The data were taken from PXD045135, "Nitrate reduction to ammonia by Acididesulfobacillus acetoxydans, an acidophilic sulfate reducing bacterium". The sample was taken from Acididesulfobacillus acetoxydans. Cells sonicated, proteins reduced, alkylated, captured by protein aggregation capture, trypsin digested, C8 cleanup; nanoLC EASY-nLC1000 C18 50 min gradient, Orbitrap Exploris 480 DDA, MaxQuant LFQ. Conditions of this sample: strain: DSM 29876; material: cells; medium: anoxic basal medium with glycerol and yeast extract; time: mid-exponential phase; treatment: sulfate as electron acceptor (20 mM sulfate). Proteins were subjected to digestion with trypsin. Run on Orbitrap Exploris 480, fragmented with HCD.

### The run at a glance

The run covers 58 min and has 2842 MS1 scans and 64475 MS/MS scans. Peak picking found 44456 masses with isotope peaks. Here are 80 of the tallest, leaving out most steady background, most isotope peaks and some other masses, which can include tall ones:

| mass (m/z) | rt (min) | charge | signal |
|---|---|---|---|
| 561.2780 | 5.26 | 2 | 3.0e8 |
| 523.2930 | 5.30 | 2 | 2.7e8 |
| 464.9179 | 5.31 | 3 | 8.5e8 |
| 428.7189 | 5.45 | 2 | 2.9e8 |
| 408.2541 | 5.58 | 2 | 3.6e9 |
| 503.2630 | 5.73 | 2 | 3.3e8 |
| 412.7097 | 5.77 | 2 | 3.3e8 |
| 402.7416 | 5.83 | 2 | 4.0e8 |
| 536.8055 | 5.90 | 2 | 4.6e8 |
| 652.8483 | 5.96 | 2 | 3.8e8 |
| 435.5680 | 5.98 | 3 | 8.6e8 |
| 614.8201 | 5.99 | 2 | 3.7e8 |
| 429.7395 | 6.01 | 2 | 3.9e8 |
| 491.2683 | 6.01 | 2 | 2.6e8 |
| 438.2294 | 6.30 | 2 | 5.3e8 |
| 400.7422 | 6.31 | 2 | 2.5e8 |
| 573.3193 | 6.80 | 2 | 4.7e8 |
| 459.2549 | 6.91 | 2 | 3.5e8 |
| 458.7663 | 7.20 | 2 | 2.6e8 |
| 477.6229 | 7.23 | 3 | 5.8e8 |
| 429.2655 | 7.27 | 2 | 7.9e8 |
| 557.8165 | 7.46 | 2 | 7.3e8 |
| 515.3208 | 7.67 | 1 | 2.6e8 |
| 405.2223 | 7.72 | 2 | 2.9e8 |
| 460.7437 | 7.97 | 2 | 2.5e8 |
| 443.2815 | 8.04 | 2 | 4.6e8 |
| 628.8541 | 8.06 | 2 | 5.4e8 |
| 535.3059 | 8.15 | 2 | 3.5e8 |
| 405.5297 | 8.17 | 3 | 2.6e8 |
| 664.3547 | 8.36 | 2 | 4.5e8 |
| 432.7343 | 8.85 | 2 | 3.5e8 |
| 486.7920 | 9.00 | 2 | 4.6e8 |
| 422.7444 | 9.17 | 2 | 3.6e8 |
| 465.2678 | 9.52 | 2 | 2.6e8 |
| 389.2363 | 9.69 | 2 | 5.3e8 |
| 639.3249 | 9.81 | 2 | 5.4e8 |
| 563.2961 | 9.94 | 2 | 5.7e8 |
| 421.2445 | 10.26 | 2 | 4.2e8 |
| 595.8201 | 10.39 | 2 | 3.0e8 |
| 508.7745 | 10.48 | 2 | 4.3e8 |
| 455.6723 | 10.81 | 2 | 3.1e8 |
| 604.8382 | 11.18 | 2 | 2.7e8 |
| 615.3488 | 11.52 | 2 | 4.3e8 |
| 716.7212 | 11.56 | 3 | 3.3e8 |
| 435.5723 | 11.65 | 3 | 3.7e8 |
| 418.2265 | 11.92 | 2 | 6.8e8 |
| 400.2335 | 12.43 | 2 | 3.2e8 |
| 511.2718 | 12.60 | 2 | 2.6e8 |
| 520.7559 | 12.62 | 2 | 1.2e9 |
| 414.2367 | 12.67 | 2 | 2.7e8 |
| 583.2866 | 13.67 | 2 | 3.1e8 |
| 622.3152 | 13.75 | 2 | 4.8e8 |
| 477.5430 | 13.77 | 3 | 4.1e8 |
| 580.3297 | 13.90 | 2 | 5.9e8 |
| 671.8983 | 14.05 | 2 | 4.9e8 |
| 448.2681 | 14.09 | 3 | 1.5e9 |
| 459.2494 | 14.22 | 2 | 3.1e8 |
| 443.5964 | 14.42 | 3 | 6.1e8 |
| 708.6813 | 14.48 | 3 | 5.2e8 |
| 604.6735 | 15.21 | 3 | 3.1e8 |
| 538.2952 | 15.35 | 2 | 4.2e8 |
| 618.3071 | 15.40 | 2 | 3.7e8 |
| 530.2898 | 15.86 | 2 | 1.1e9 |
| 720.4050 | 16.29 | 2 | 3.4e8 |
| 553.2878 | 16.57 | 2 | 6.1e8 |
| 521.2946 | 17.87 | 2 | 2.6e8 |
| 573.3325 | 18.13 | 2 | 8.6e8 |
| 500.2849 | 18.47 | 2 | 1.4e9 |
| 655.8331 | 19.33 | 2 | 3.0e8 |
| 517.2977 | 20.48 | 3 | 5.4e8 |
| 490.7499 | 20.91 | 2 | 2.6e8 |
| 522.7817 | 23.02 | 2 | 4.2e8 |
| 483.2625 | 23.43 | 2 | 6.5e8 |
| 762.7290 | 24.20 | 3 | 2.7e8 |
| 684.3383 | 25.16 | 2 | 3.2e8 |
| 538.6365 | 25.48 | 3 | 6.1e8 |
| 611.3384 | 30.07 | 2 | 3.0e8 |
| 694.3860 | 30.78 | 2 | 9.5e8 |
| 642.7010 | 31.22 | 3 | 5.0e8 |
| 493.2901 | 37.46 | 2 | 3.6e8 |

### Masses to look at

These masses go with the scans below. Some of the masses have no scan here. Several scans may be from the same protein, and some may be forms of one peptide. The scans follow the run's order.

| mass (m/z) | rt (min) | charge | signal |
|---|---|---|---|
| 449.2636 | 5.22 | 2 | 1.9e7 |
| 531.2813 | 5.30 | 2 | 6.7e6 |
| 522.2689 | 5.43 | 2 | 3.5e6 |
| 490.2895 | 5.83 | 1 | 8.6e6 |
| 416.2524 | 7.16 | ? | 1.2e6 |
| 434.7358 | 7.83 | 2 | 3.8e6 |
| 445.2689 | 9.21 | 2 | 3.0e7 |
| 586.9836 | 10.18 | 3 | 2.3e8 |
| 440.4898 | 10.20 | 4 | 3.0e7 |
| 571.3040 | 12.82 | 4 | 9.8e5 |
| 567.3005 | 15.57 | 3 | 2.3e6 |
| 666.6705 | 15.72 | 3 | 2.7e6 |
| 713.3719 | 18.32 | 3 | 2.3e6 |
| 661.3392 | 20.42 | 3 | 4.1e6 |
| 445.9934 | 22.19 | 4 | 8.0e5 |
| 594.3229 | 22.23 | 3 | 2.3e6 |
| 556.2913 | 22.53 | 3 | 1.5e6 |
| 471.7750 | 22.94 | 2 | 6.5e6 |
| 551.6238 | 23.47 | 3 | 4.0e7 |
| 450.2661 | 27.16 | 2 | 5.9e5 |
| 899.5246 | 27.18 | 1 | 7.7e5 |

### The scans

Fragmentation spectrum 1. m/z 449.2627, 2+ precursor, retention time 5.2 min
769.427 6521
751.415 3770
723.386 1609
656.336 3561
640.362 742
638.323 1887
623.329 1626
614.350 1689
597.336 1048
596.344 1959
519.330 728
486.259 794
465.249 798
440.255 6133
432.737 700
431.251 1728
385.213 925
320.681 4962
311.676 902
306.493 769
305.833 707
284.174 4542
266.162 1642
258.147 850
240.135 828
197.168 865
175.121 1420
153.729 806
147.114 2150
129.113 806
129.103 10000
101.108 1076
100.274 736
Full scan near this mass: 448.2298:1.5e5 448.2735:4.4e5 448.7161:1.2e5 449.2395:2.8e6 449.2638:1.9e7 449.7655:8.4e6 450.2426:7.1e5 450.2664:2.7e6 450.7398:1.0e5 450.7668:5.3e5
Plausible peptides:
1. KLEKDHK	0.95
Source protein: Ribosome-recycling factor (frr, A0A8S0WHA8)
Ions assigned:
147.114	y1
284.174	y2
656.336	y5
769.427	y6
385.213	y6^2+
614.350	b5
751.415	b6
129.103	y1-H2O
266.162	y2-H2O
638.323	y5-H2O
596.344	b5-H2O
597.336	b5-NH3
101.108	a1
440.255	prec-H2O^2+
240.135	int. EK-H2O
258.147	int. EK
486.259	int. LEKD

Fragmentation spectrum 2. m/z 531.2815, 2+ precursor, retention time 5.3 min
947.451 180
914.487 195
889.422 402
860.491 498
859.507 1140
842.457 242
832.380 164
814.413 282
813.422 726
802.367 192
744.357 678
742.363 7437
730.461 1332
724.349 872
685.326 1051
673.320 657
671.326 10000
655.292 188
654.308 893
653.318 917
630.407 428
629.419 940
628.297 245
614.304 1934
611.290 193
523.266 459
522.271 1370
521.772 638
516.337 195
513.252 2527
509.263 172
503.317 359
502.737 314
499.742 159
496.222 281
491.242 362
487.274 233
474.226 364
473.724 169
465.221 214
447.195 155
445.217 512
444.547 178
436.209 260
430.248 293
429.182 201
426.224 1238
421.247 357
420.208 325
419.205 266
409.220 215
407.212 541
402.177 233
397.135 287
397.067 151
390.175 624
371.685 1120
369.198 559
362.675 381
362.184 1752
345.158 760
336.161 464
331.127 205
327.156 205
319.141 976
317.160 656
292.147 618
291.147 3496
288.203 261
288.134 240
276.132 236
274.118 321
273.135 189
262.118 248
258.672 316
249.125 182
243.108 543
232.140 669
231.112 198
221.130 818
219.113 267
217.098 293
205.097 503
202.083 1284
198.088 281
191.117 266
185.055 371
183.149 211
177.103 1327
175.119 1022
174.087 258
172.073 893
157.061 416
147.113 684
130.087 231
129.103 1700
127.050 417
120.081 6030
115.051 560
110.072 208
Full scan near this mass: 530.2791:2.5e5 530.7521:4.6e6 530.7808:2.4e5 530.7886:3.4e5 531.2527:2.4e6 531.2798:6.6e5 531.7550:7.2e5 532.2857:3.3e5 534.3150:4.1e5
Plausible peptides:
1. TFKGHAGSEK	0.90
Source protein: Small ribosomal subunit protein uS19 (rpsS, A0A8S0Y1Z7)
Ions assigned:
147.113	y1
420.208	y4
491.242	y5
628.297	y6
685.326	y7
813.422	y8
407.212	y8^2+
249.125	b2
129.103	y1-H2O
130.087	y1-NH3
474.226	y5-NH3
611.290	y6-NH3
231.112	b2-H2O
221.130	a2
522.271	prec-H2O^2+
110.072	Imm-H
120.081	Imm-F
Probable second peptide in the scan: GGGFAGTSGHGR (2+, m/z 530.75): b2 115.051, b3 172.073, y1 175.119, y2 232.140, b4 319.141, y3 369.198, b5 390.175, y4 426.224, y5 513.252, y6 614.304, y7 671.326, y8 742.363, y9 889.422

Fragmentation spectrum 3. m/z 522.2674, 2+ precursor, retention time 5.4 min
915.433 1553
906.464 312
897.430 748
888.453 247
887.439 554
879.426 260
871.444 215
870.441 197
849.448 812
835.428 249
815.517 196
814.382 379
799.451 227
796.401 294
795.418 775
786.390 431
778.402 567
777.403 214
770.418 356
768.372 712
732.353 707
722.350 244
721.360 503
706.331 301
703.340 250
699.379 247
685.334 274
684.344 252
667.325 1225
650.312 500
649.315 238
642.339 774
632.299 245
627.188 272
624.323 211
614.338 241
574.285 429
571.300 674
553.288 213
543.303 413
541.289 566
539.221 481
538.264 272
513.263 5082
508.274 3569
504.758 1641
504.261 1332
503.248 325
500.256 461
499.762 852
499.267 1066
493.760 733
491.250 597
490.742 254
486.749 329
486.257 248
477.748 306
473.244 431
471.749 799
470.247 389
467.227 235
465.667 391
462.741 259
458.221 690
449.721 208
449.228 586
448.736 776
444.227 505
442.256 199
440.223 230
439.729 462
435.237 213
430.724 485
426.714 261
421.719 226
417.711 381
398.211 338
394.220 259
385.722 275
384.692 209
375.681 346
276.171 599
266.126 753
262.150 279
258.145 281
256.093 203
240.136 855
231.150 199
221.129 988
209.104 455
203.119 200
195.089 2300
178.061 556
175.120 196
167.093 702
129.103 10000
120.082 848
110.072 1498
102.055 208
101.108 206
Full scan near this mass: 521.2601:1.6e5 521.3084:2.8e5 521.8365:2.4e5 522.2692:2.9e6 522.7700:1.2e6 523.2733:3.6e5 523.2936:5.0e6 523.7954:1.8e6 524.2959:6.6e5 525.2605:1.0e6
Plausible peptides: no reliable match

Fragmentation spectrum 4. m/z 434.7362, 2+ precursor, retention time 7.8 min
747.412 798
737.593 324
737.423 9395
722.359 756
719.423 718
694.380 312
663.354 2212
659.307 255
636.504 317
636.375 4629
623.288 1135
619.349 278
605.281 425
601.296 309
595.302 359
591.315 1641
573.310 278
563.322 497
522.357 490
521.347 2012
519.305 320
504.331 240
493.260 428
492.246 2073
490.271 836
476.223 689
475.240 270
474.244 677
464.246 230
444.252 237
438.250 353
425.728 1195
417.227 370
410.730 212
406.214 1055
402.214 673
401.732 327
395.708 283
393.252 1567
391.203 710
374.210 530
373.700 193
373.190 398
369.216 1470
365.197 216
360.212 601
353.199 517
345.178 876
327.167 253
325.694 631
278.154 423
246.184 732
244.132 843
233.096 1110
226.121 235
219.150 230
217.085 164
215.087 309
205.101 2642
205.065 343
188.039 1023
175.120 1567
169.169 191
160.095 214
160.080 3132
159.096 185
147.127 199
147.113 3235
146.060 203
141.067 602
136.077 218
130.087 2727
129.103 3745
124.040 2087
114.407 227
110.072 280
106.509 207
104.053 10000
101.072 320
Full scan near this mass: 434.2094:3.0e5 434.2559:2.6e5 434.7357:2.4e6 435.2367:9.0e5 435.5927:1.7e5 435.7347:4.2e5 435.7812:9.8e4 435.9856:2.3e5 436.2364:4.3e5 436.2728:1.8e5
Plausible peptides:
1. MTDKFVK	0.99
Source protein: Ribosome-recycling factor (frr, A0A8S0WHA8)
Ions assigned:
147.113	y1
246.184	y2
393.252	y3
521.347	y4
636.375	y5
737.423	y6
369.216	y6^2+
233.096	b2
476.223	b4
623.288	b5
722.359	b6
129.103	y1-H2O
130.087	y1-NH3
619.349	y5-NH3
360.212	y6-H2O^2+
215.087	b2-H2O
605.281	b5-H2O
205.101	a2
425.728	prec-H2O^2+
217.085	int. TD
244.132	int. DK
327.167	int. TDK-H2O
345.178	int. TDK
490.271	int. DKFV
492.246	int. TDKF
104.053	Imm-M

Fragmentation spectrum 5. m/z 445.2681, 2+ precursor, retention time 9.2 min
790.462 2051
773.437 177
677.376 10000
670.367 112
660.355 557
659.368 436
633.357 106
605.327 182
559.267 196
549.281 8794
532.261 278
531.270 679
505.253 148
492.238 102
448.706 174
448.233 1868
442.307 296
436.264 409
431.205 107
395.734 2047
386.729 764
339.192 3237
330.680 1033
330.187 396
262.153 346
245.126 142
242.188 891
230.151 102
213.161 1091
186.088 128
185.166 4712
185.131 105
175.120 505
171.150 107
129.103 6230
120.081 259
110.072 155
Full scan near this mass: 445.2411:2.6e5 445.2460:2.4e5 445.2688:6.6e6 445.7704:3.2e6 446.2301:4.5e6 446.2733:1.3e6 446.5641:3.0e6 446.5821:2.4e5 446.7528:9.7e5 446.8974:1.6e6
Plausible peptides:
1. VLKTWSR	0.99
Source protein: Small ribosomal subunit protein uS19 (rpsS, A0A8S0Y1Z7)
Ions assigned:
175.120	y1
262.153	y2
448.233	y3
549.281	y4
677.376	y5
339.192	y5^2+
790.462	y6
395.734	y6^2+
213.161	b2
442.307	b4
245.126	y2-NH3
431.205	y3-NH3
531.270	y4-H2O
659.368	y5-H2O
660.355	y5-NH3
330.187	y5-H2O^2+
330.680	y5-NH3^2+
773.437	y6-NH3
386.729	y6-H2O^2+
185.166	a2
436.264	prec-H2O^2+
230.151	int. KT
242.188	int. LK

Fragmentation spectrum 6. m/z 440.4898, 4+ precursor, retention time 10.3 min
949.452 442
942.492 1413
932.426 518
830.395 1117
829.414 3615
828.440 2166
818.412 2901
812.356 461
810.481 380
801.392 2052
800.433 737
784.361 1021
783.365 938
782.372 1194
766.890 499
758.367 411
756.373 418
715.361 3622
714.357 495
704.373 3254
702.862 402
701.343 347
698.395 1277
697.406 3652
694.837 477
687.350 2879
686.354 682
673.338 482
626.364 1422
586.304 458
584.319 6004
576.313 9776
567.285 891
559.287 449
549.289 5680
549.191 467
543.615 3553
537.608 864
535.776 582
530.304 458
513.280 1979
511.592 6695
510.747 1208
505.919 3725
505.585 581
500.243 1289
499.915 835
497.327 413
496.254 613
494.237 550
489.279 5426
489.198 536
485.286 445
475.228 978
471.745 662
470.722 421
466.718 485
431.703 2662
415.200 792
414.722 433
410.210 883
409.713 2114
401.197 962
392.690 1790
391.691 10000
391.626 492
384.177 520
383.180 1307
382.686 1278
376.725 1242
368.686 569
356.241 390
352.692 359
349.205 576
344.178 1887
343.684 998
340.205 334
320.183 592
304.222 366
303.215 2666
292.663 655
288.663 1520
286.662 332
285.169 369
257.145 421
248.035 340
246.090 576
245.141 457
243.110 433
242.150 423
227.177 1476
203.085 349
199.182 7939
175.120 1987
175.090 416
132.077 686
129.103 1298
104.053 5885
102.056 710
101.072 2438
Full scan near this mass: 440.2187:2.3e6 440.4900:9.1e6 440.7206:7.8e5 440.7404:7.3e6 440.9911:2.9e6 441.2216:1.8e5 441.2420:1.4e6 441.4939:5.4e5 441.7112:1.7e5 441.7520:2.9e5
Plausible peptides:
1. LLQRVEAMNQSGEKR	0.99
Source protein: Small ribosomal subunit protein uS19 (rpsS, A0A8S0Y1Z7)
Ions assigned:
175.120	y1
303.215	y2
489.279	y4
245.141	y4^2+
576.313	y5
288.663	y5^2+
704.373	y6
352.692	y6^2+
818.412	y7
409.713	y7^2+
949.452	y8
475.228	y8^2+
510.747	y9^2+
702.862	y12^2+
766.890	y13^2+
511.592	y13^3+
549.289	y14^3+
227.177	b2
810.481	b7
559.287	y5-NH3
686.354	y6-H2O
687.350	y6-NH3
343.684	y6-H2O^2+
344.178	y6-NH3^2+
801.392	y7-NH3
401.197	y7-NH3^2+
932.426	y8-NH3
466.718	y8-NH3^2+
758.367	y13-NH3^2+
199.182	a2
175.090	int. AM-CO
203.085	int. AM
242.150	int. LQ
243.110	int. NQ
246.090	int. MN
285.169	int. QR
513.280	int. QRVE
101.072	Imm-Q
102.056	Imm-E
104.053	Imm-M

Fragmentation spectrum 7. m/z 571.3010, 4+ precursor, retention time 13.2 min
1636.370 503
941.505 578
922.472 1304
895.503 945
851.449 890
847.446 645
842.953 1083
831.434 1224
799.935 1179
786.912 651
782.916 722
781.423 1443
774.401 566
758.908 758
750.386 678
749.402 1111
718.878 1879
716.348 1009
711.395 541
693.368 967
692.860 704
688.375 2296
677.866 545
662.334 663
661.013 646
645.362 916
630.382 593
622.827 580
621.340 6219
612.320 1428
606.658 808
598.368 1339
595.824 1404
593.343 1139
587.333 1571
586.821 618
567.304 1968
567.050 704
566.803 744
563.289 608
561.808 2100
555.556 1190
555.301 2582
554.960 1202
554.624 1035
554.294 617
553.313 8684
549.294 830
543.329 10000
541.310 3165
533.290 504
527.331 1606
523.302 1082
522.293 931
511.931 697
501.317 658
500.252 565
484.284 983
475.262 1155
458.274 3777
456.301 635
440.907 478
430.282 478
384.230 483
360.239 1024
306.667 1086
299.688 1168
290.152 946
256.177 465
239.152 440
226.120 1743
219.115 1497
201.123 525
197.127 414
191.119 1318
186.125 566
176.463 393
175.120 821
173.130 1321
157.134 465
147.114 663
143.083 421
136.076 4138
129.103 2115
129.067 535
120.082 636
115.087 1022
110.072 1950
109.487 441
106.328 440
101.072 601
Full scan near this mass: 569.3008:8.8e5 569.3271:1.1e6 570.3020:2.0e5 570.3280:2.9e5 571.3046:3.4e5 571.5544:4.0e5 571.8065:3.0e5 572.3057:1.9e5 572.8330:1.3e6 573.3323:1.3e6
Plausible peptides:
1. RSTIYPQM[+15.9949]VGHTIAVHDGRK	0.90
Source protein: Small ribosomal subunit protein uS19 (rpsS, A0A8S0Y1Z7)
Ions assigned:
147.114	y1
360.239	y3
475.262	y4
612.320	y5
306.667	y5^2+
711.395	y6
895.503	y8
567.304	y10^2+
595.824	y11^2+
645.362	y12^2+
718.878	y13^2+
782.916	y14^2+
831.434	y15^2+
554.624	y15^3+
458.274	b4
621.340	b5
129.103	y1-H2O
693.368	y6-H2O
586.821	y11-H2O^2+
774.401	y14-NH3^2+
430.282	a4
593.343	a5
555.301	prec-CH4SO^4+
566.803	prec-H2O^4+
567.050	prec-NH3^4+
101.072	Imm-Q
110.072	Imm-H
136.076	Imm-Y
554.960	y15^3+ isotope
555.556	prec-CH4SO^4+ isotope

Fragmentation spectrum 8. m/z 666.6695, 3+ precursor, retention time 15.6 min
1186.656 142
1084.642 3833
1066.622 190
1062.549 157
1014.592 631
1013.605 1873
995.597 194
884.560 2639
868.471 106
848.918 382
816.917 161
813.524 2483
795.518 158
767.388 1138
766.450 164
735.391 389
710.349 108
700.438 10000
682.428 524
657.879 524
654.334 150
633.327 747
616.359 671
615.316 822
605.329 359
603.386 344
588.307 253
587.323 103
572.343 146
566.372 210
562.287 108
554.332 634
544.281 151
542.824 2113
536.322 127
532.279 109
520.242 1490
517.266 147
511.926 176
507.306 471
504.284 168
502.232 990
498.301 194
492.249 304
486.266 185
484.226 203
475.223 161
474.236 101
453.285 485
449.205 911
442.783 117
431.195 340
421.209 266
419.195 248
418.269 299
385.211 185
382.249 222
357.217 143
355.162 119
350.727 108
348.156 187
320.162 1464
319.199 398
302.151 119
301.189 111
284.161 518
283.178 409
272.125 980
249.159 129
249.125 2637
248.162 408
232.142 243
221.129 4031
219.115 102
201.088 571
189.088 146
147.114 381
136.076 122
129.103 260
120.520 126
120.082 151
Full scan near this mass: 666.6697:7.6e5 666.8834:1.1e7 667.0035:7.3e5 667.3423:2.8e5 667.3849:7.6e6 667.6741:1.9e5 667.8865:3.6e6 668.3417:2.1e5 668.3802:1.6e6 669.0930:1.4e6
Plausible peptides:
1. STIYPQM[+15.9949]VGHTIAVHDGR	0.90
Source protein: Small ribosomal subunit protein uS19 (rpsS, A0A8S0Y1Z7)
Ions assigned:
232.142	y2
484.226	y4
654.334	y6
868.471	y8
1062.549	y10
767.388	y14^2+
848.918	y15^2+
189.088	b2
562.287	b5
710.349	y13-NH3^2+
735.391	y14-CH4SO^2+
816.917	y15-CH4SO^2+
284.161	b3-H2O
544.281	b5-H2O
136.076	Imm-Y
Probable second peptide in the scan: TFAEALPGKVATK (2+, m/z 666.88): y1 147.114, y2 248.162, b2 249.125, y3 319.199, b3 320.162, y4 418.269, b4 449.205, b5 520.242, y6 603.386, b6 633.327, y7 700.438, y8 813.524, y9 884.560, y10 1013.605, y11 1084.642, b12 1186.656

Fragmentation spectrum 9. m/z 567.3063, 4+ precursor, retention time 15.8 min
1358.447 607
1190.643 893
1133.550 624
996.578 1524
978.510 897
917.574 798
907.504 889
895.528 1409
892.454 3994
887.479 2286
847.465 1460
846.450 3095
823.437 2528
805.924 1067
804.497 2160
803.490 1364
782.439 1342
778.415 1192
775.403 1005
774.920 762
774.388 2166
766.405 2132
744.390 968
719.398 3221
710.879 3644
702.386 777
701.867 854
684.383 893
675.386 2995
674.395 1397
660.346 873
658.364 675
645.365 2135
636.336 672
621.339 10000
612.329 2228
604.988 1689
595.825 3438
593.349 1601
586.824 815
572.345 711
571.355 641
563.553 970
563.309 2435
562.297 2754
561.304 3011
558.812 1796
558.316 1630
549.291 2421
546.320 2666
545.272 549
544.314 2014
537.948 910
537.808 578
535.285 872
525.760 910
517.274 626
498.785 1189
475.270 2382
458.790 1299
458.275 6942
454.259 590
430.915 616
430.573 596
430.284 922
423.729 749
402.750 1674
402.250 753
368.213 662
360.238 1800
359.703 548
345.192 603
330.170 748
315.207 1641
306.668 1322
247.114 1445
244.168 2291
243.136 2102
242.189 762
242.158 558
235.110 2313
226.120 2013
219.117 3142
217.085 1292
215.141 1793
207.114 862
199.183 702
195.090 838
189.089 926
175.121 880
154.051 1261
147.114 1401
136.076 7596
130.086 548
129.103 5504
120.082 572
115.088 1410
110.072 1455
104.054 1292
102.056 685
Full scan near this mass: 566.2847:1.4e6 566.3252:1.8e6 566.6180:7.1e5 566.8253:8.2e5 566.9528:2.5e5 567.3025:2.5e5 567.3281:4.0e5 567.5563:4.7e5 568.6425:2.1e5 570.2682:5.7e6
Compared with scan 7, this peptide measures about 15.98 Da lighter. Shared peaks include that scan's b5, y1, y3, y4, y5, y5^2+, y11^2+ and y12^2+. Moved by the same mass, divided by the ion's charge: scan 7's y13^2+ to 710.879, y14^2+ to 774.920, y15^2+ to 823.437, y15^3+ to 549.291.
Plausible peptides:
1. RSTIYPQMVGHTIAVHDGRK	0.99
Source protein: Small ribosomal subunit protein uS19 (rpsS, A0A8S0Y1Z7)
Ions assigned:
147.114	y1
360.238	y3
475.270	y4
612.329	y5
306.668	y5^2+
782.439	y7
895.528	y8
996.578	y9
498.785	y9^2+
1190.643	y11
595.825	y11^2+
645.365	y12^2+
430.573	y12^3+
710.879	y13^2+
774.920	y14^2+
823.437	y15^2+
549.291	y15^3+
345.192	b3
458.275	b4
621.339	b5
359.703	b6^2+
846.450	b7
423.729	b7^2+
778.415	b14^2+
636.336	b17^3+
129.103	y1-H2O
130.086	y1-NH3
558.316	y10-H2O^2+
558.812	y10-NH3^2+
586.824	y11-H2O^2+
701.867	y13-H2O^2+
766.405	y14-NH3^2+
887.479	b16-H2O^2+
430.284	a4
593.349	a5
189.089	int. ST
195.090	int. GH
215.141	int. TI
226.120	int. PQ
104.054	Imm-M
110.072	Imm-H
136.076	Imm-Y

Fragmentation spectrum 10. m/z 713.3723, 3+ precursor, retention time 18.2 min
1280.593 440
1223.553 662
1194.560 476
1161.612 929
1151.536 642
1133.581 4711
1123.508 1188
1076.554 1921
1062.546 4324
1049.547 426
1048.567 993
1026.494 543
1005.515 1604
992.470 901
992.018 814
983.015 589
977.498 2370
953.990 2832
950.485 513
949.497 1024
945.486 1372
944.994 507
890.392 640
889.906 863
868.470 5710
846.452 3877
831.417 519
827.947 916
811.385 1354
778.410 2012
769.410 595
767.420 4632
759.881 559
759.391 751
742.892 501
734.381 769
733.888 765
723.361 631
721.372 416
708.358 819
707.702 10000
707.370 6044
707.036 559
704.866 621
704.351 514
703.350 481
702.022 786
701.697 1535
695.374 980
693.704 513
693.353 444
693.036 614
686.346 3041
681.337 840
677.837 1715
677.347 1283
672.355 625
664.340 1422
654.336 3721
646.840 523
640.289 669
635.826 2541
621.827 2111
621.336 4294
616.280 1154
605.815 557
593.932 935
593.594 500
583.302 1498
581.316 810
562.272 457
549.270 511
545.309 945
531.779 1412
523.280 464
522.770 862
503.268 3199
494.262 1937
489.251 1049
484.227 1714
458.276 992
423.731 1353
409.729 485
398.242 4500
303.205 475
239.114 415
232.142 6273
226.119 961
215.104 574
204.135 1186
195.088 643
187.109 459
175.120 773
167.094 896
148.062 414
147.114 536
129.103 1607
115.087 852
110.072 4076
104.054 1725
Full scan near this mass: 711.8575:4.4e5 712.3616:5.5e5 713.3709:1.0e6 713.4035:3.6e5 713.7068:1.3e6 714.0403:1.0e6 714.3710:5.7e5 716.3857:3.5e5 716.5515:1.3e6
Against scan 9, this peptide measures about 128.10 Da lighter. The peaks in common include scan 9's b4, b5, b7, b7^2+ and b14^2+. Moved by the same mass: scan 9's y3 to 232.142 (y2 here), y5 to 484.227 (y4 here), y7 to 654.336 (y6 here), y8 to 767.420 (y7 here), y9 to 868.470 (y8 here).
Plausible peptides:
1. RSTIYPQMVGHTIAVHDGR	0.99
Source protein: Small ribosomal subunit protein uS19 (rpsS, A0A8S0Y1Z7)
Ions assigned:
175.120	y1
232.142	y2
484.227	y4
583.302	y5
654.336	y6
767.420	y7
868.470	y8
503.268	y9^2+
1062.546	y10
531.779	y10^2+
1161.612	y11
581.316	y11^2+
646.840	y12^2+
759.391	y14^2+
458.276	b4
621.336	b5
846.452	b7
423.731	b7^2+
977.498	b8
489.251	b8^2+
1076.554	b9
1133.581	b10
635.826	b11^2+
686.346	b12^2+
742.892	b13^2+
778.410	b14^2+
827.947	b15^2+
953.990	b17^2+
494.262	y9-H2O^2+
522.770	y10-H2O^2+
677.347	b12-H2O^2+
677.837	b12-NH3^2+
733.888	b13-H2O^2+
734.381	b13-NH3^2+
769.410	b14-H2O^2+
944.994	b17-H2O^2+
945.486	b17-NH3^2+
949.497	a8
1048.567	a9
707.370	prec-H2O^3+
707.702	prec-NH3^3+
167.094	int. GH-CO
195.088	int. GH
226.119	int. PQ
239.114	int. HT
104.054	Imm-M
110.072	Imm-H

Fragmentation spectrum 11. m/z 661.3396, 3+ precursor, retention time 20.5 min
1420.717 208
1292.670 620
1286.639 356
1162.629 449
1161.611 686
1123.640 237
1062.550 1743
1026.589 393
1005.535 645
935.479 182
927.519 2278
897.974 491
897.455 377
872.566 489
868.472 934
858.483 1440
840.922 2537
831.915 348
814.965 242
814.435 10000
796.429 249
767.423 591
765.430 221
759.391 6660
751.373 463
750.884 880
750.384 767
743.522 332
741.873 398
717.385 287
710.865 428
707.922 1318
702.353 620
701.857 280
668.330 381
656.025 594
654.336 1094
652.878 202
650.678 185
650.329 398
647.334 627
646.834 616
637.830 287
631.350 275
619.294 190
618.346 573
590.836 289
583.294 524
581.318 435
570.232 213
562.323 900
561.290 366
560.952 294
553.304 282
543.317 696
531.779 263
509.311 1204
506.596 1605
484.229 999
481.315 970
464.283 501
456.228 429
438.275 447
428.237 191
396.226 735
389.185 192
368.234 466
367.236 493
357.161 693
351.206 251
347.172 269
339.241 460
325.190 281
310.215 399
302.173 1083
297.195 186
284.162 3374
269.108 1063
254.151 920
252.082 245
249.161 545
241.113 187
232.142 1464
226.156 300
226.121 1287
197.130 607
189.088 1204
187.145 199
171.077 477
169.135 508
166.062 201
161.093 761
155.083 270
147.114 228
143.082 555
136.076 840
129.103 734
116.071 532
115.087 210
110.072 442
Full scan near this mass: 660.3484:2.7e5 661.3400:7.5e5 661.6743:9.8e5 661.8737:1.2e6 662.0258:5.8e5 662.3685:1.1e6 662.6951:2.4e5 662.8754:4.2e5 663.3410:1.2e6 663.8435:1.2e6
Against scan 8, this peptide measures about 15.99 Da lighter. Shared peaks include scan 8's b2, y2, y4, y6, y8 and y10. Moved by the same mass, divided by the ion's charge: scan 8's y14^2+ to 759.391, y15^2+ to 840.922.
Plausible peptides:
1. STIYPQMVGHTIAVHDGR	0.99
Source protein: Small ribosomal subunit protein uS19 (rpsS, A0A8S0Y1Z7)
Ions assigned:
232.142	y2
347.172	y3
484.229	y4
583.294	y5
654.336	y6
767.423	y7
868.472	y8
1005.535	y9
1062.550	y10
531.779	y10^2+
1161.611	y11
581.318	y11^2+
1292.670	y12
646.834	y12^2+
1420.717	y13
710.865	y13^2+
759.391	y14^2+
840.922	y15^2+
560.952	y15^3+
897.455	y16^2+
189.088	b2
302.173	b3
750.384	y7-NH3
637.830	y12-H2O^2+
701.857	y13-H2O^2+
702.353	y13-NH3^2+
750.884	y14-NH3^2+
831.915	y15-H2O^2+
171.077	b2-H2O
284.162	b3-H2O
161.093	a2
226.121	int. PQ
357.161	int. PQM
389.185	int. YPQ
456.228	int. PQMV
110.072	Imm-H
136.076	Imm-Y
561.290	y15^3+ isotope
647.334	y12^2+ isotope
Probable second peptide in the scan: AAGPVLPSSPALDK (2+, m/z 661.87): b2 143.082, y1 147.114, b5 396.226, b6 509.311, y5 543.317, y7 717.385, y8 814.435, y9 927.519, y10 1026.589, y11 1123.640

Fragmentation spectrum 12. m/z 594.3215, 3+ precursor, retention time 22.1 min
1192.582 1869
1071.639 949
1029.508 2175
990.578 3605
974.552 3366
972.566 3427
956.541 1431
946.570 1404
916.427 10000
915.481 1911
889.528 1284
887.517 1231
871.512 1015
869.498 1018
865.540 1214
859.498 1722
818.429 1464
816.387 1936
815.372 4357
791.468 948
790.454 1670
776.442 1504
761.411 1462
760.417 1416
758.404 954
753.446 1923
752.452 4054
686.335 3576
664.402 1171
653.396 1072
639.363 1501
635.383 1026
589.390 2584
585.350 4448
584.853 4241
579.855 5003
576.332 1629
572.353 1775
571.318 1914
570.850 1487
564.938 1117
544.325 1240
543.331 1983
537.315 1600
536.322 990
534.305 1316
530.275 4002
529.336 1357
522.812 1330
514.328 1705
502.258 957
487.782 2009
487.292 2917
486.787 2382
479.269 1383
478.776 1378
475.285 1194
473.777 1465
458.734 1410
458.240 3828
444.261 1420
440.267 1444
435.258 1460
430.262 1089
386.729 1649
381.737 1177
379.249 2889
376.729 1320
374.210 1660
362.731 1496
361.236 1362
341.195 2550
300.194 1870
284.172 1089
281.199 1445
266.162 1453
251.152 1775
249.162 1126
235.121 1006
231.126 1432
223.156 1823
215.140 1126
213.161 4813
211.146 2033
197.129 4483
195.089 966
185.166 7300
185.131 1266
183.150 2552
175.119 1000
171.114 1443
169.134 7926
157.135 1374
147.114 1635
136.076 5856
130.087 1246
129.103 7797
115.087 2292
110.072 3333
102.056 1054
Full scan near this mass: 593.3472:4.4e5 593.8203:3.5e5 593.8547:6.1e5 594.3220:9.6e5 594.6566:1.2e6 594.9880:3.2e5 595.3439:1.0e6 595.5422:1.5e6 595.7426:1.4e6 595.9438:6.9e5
Plausible peptides:
1. KHIPIYLTEDMVGHK	0.99
Source protein: Small ribosomal subunit protein uS19 (rpsS, A0A8S0Y1Z7)
Ions assigned:
147.114	y1
284.172	y2
341.195	y3
440.267	y4
571.318	y5
686.335	y6
815.372	y7
916.427	y8
1029.508	y9
1192.582	y10
758.404	y13^2+
266.162	b2
379.249	b3
589.390	b5
752.452	b6
376.729	b6^2+
865.540	b7
129.103	y1-H2O
130.087	y1-NH3
818.429	y14-NH3^2+
361.236	b3-H2O
572.353	b5-NH3
475.285	b8-NH3^2+
374.210	int. PIY
487.292	int. IPIY
102.056	Imm-E
110.072	Imm-H
136.076	Imm-Y

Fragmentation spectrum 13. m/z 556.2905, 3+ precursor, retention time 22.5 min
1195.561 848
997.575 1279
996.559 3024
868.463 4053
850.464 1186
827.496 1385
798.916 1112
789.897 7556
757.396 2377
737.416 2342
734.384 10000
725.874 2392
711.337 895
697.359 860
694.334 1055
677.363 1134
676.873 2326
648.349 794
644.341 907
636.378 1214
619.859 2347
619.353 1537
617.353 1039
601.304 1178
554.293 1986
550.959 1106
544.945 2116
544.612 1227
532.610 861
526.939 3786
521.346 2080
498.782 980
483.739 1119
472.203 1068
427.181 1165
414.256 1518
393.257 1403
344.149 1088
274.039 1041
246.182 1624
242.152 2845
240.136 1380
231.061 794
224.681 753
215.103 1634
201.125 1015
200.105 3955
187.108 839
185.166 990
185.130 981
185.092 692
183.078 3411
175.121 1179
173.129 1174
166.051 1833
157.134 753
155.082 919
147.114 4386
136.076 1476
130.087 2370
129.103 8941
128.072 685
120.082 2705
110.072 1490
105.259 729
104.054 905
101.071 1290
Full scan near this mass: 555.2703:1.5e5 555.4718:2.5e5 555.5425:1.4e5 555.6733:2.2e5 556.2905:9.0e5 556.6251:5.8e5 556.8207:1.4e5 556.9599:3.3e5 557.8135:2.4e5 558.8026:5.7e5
Compared with scan 4, this peptide measures about 798.39 Da heavier. Shared peaks include scan 4's y1, y2, y3, y4, y5 and y6.
Plausible peptides:
1. AQDDLQKMTDKFVK	0.99
Source protein: Ribosome-recycling factor (frr, A0A8S0WHA8)
Ions assigned:
147.114	y1
246.182	y2
393.257	y3
521.346	y4
636.378	y5
737.416	y6
868.463	y7
996.559	y8
498.782	y8^2+
619.353	y10^2+
676.873	y11^2+
734.384	y12^2+
532.610	y13^3+
200.105	b2
711.337	b12^2+
129.103	y1-H2O
130.087	y1-NH3
850.464	y7-H2O
554.293	y9-NH3^2+
725.874	y12-NH3^2+
789.897	y13-NH3^2+
183.078	b2-NH3
231.061	int. DD
242.152	int. LQ
344.149	int. DDL
472.203	int. QDDL
101.071	Imm-Q
104.054	Imm-M
120.082	Imm-F
619.859	y10^2+ isotope

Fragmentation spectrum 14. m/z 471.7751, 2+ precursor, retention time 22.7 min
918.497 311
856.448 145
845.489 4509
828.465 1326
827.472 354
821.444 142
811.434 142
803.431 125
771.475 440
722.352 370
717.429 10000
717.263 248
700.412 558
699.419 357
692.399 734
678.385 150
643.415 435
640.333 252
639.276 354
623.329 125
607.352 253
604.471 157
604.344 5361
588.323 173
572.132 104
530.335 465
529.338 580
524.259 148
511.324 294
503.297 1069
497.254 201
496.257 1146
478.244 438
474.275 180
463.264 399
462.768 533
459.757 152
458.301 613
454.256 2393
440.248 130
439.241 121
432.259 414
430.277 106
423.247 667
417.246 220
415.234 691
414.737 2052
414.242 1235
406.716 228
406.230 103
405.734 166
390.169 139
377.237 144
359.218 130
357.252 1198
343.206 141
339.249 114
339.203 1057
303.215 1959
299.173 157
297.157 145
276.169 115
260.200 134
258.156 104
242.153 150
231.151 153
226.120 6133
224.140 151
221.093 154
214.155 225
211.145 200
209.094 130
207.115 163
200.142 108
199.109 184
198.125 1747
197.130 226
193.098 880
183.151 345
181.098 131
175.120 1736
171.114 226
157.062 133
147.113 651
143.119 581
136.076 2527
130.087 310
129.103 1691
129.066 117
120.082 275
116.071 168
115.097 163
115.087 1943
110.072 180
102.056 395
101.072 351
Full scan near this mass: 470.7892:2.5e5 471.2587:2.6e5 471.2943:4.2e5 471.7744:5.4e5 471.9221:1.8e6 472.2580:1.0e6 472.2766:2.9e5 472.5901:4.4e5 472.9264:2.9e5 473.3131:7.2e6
Plausible peptides:
1. PQLTAEKR	0.99
Source protein: Ribosome-recycling factor (frr, A0A8S0WHA8)
Ions assigned:
175.120	y1
303.215	y2
432.259	y3
503.297	y4
604.344	y5
717.429	y6
359.218	y6^2+
845.489	y7
423.247	y7^2+
226.120	b2
339.203	b3
440.248	b4
640.333	b6
415.234	y3-NH3
699.419	y6-H2O
827.472	y7-H2O
828.465	y7-NH3
414.737	y7-NH3^2+
209.094	b2-NH3
198.125	a2
462.768	prec-H2O^2+
463.264	prec-NH3^2+
214.155	int. QL-CO
242.153	int. QL
101.072	Imm-Q
102.056	Imm-E

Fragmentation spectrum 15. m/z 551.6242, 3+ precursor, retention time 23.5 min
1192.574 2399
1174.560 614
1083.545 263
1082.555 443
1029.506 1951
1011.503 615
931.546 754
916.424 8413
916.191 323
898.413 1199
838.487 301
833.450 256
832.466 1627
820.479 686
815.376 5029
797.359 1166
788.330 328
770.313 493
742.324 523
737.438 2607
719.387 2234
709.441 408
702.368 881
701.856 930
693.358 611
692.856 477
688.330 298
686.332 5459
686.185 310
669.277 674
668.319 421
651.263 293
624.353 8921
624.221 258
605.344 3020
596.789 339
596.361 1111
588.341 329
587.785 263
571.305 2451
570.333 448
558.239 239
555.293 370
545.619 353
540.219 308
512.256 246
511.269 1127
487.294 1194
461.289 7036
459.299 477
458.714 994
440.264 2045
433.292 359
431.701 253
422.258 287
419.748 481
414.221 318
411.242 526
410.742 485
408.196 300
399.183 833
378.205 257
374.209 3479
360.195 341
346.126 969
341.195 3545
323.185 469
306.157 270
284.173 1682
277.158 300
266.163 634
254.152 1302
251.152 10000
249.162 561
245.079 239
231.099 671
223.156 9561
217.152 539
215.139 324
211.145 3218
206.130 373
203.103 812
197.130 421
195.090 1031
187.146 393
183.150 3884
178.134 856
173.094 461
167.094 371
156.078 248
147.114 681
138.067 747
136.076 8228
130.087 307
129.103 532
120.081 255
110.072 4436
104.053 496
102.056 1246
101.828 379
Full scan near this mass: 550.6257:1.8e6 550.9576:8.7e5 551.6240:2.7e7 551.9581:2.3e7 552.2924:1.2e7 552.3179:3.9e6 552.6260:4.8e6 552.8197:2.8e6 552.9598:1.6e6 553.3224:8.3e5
Against scan 12, this peptide measures about 128.09 Da lighter. The peaks in common include scan 12's y3, y4, y5, y6, y7, y8, y9 and y10. Moved by the same mass: scan 12's b3 to 251.152 (b2 here), b5 to 461.289 (b4 here), b6 to 624.353 (b5 here), b7 to 737.438 (b6 here).
Plausible peptides:
1. HIPIYLTEDMVGHK	0.99
Source protein: Small ribosomal subunit protein uS19 (rpsS, A0A8S0Y1Z7)
Ions assigned:
147.114	y1
284.173	y2
341.195	y3
440.264	y4
571.305	y5
686.332	y6
815.376	y7
408.196	y7^2+
916.424	y8
458.714	y8^2+
1029.506	y9
1192.574	y10
596.789	y10^2+
701.856	y12^2+
251.152	b2
461.289	b4
624.353	b5
737.438	b6
838.487	b7
419.748	b7^2+
1082.555	b9
129.103	y1-H2O
130.087	y1-NH3
266.163	y2-H2O
323.185	y3-H2O
668.319	y6-H2O
797.359	y7-H2O
399.183	y7-H2O^2+
898.413	y8-H2O
1011.503	y9-H2O
1174.560	y10-H2O
587.785	y10-H2O^2+
692.856	y12-H2O^2+
820.479	b7-H2O
410.742	b7-H2O^2+
223.156	a2
433.292	a4
596.361	a5
709.441	a6
545.619	prec-H2O^3+
167.094	int. GH-CO
183.150	int. IP-CO
187.146	int. LT-CO
195.090	int. GH
197.130	int. LT-H2O
203.103	int. TE-CO
211.145	int. IP
215.139	int. LT
231.099	int. TE
245.079	int. ED
249.162	int. IY-CO
277.158	int. IY
346.126	int. TED
360.195	int. YLT-H2O
374.209	int. PIY
378.205	int. YLT
487.294	int. IPIY
588.341	int. PIYLT
102.056	Imm-E
104.053	Imm-M
110.072	Imm-H
136.076	Imm-Y
693.358	y12-H2O^2+ isotope

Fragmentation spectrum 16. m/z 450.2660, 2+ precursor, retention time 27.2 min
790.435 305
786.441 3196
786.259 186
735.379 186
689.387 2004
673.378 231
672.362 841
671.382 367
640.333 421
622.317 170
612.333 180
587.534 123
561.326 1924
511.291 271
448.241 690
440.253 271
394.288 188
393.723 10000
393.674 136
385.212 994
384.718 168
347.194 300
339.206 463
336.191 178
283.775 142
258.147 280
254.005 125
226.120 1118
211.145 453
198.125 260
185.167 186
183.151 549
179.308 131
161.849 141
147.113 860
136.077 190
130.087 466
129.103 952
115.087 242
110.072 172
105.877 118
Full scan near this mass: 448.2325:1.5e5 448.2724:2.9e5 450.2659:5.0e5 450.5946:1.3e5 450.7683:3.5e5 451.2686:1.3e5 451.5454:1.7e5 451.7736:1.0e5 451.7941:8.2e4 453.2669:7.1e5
Plausible peptides:
1. IPQLTAEK	0.99
Source protein: Ribosome-recycling factor (frr, A0A8S0WHA8)
Ions assigned:
147.113	y1
347.194	y3
448.241	y4
561.326	y5
689.387	y6
786.441	y7
393.723	y7^2+
211.145	b2
339.206	b3
129.103	y1-H2O
130.087	y1-NH3
258.147	y2-H2O
671.382	y6-H2O
672.362	y6-NH3
336.191	y6-H2O^2+
384.718	y7-H2O^2+
385.212	y7-NH3^2+
183.151	a2
198.125	int. PQ-CO
226.120	int. PQ
440.253	int. PQLT
511.291	int. PQLTA
640.333	int. PQLTAE

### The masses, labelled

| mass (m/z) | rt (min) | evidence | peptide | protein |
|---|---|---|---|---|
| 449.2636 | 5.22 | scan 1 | KLEKDHK | frr |
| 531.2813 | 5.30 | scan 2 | TFKGHAGSEK | rpsS |
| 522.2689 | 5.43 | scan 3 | unlabelled | - |
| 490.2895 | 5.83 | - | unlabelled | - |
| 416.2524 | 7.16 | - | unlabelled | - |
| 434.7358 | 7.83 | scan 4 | MTDKFVK | frr |
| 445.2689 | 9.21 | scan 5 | VLKTWSR | rpsS |
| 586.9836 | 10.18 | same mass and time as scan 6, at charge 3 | LLQRVEAMNQSGEKR | rpsS |
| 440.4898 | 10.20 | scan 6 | LLQRVEAMNQSGEKR | rpsS |
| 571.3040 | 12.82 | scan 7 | RSTIYPQM[+15.9949]VGHTIAVHDGRK | rpsS |
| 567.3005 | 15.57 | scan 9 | RSTIYPQMVGHTIAVHDGRK | rpsS |
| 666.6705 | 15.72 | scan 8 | STIYPQM[+15.9949]VGHTIAVHDGR | rpsS |
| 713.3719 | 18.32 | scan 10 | RSTIYPQMVGHTIAVHDGR | rpsS |
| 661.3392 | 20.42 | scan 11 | STIYPQMVGHTIAVHDGR | rpsS |
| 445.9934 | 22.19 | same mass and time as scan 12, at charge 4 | KHIPIYLTEDMVGHK | rpsS |
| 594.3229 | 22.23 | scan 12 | KHIPIYLTEDMVGHK | rpsS |
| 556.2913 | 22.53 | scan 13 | AQDDLQKMTDKFVK | frr |
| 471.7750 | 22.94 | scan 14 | PQLTAEKR | frr |
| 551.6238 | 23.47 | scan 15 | HIPIYLTEDMVGHK | rpsS |
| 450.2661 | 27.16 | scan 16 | IPQLTAEK | frr |
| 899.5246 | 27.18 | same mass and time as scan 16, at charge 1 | IPQLTAEK | frr |

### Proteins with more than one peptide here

- Scans 1, 4, 13, 14 and 16: 5 peptides of Ribosome-recycling factor (frr, A0A8S0WHA8). These scans cover residues 102-110, 141-147 and 156-169 of its 185 residues.
- Scans 2, 5, 6, 7, 8, 9, 10, 11, 12 and 15: 8 peptides of Small ribosomal subunit protein uS19 (rpsS, A0A8S0Y1Z7). These scans cover residues 15-70 and 79-88 of its 93 residues.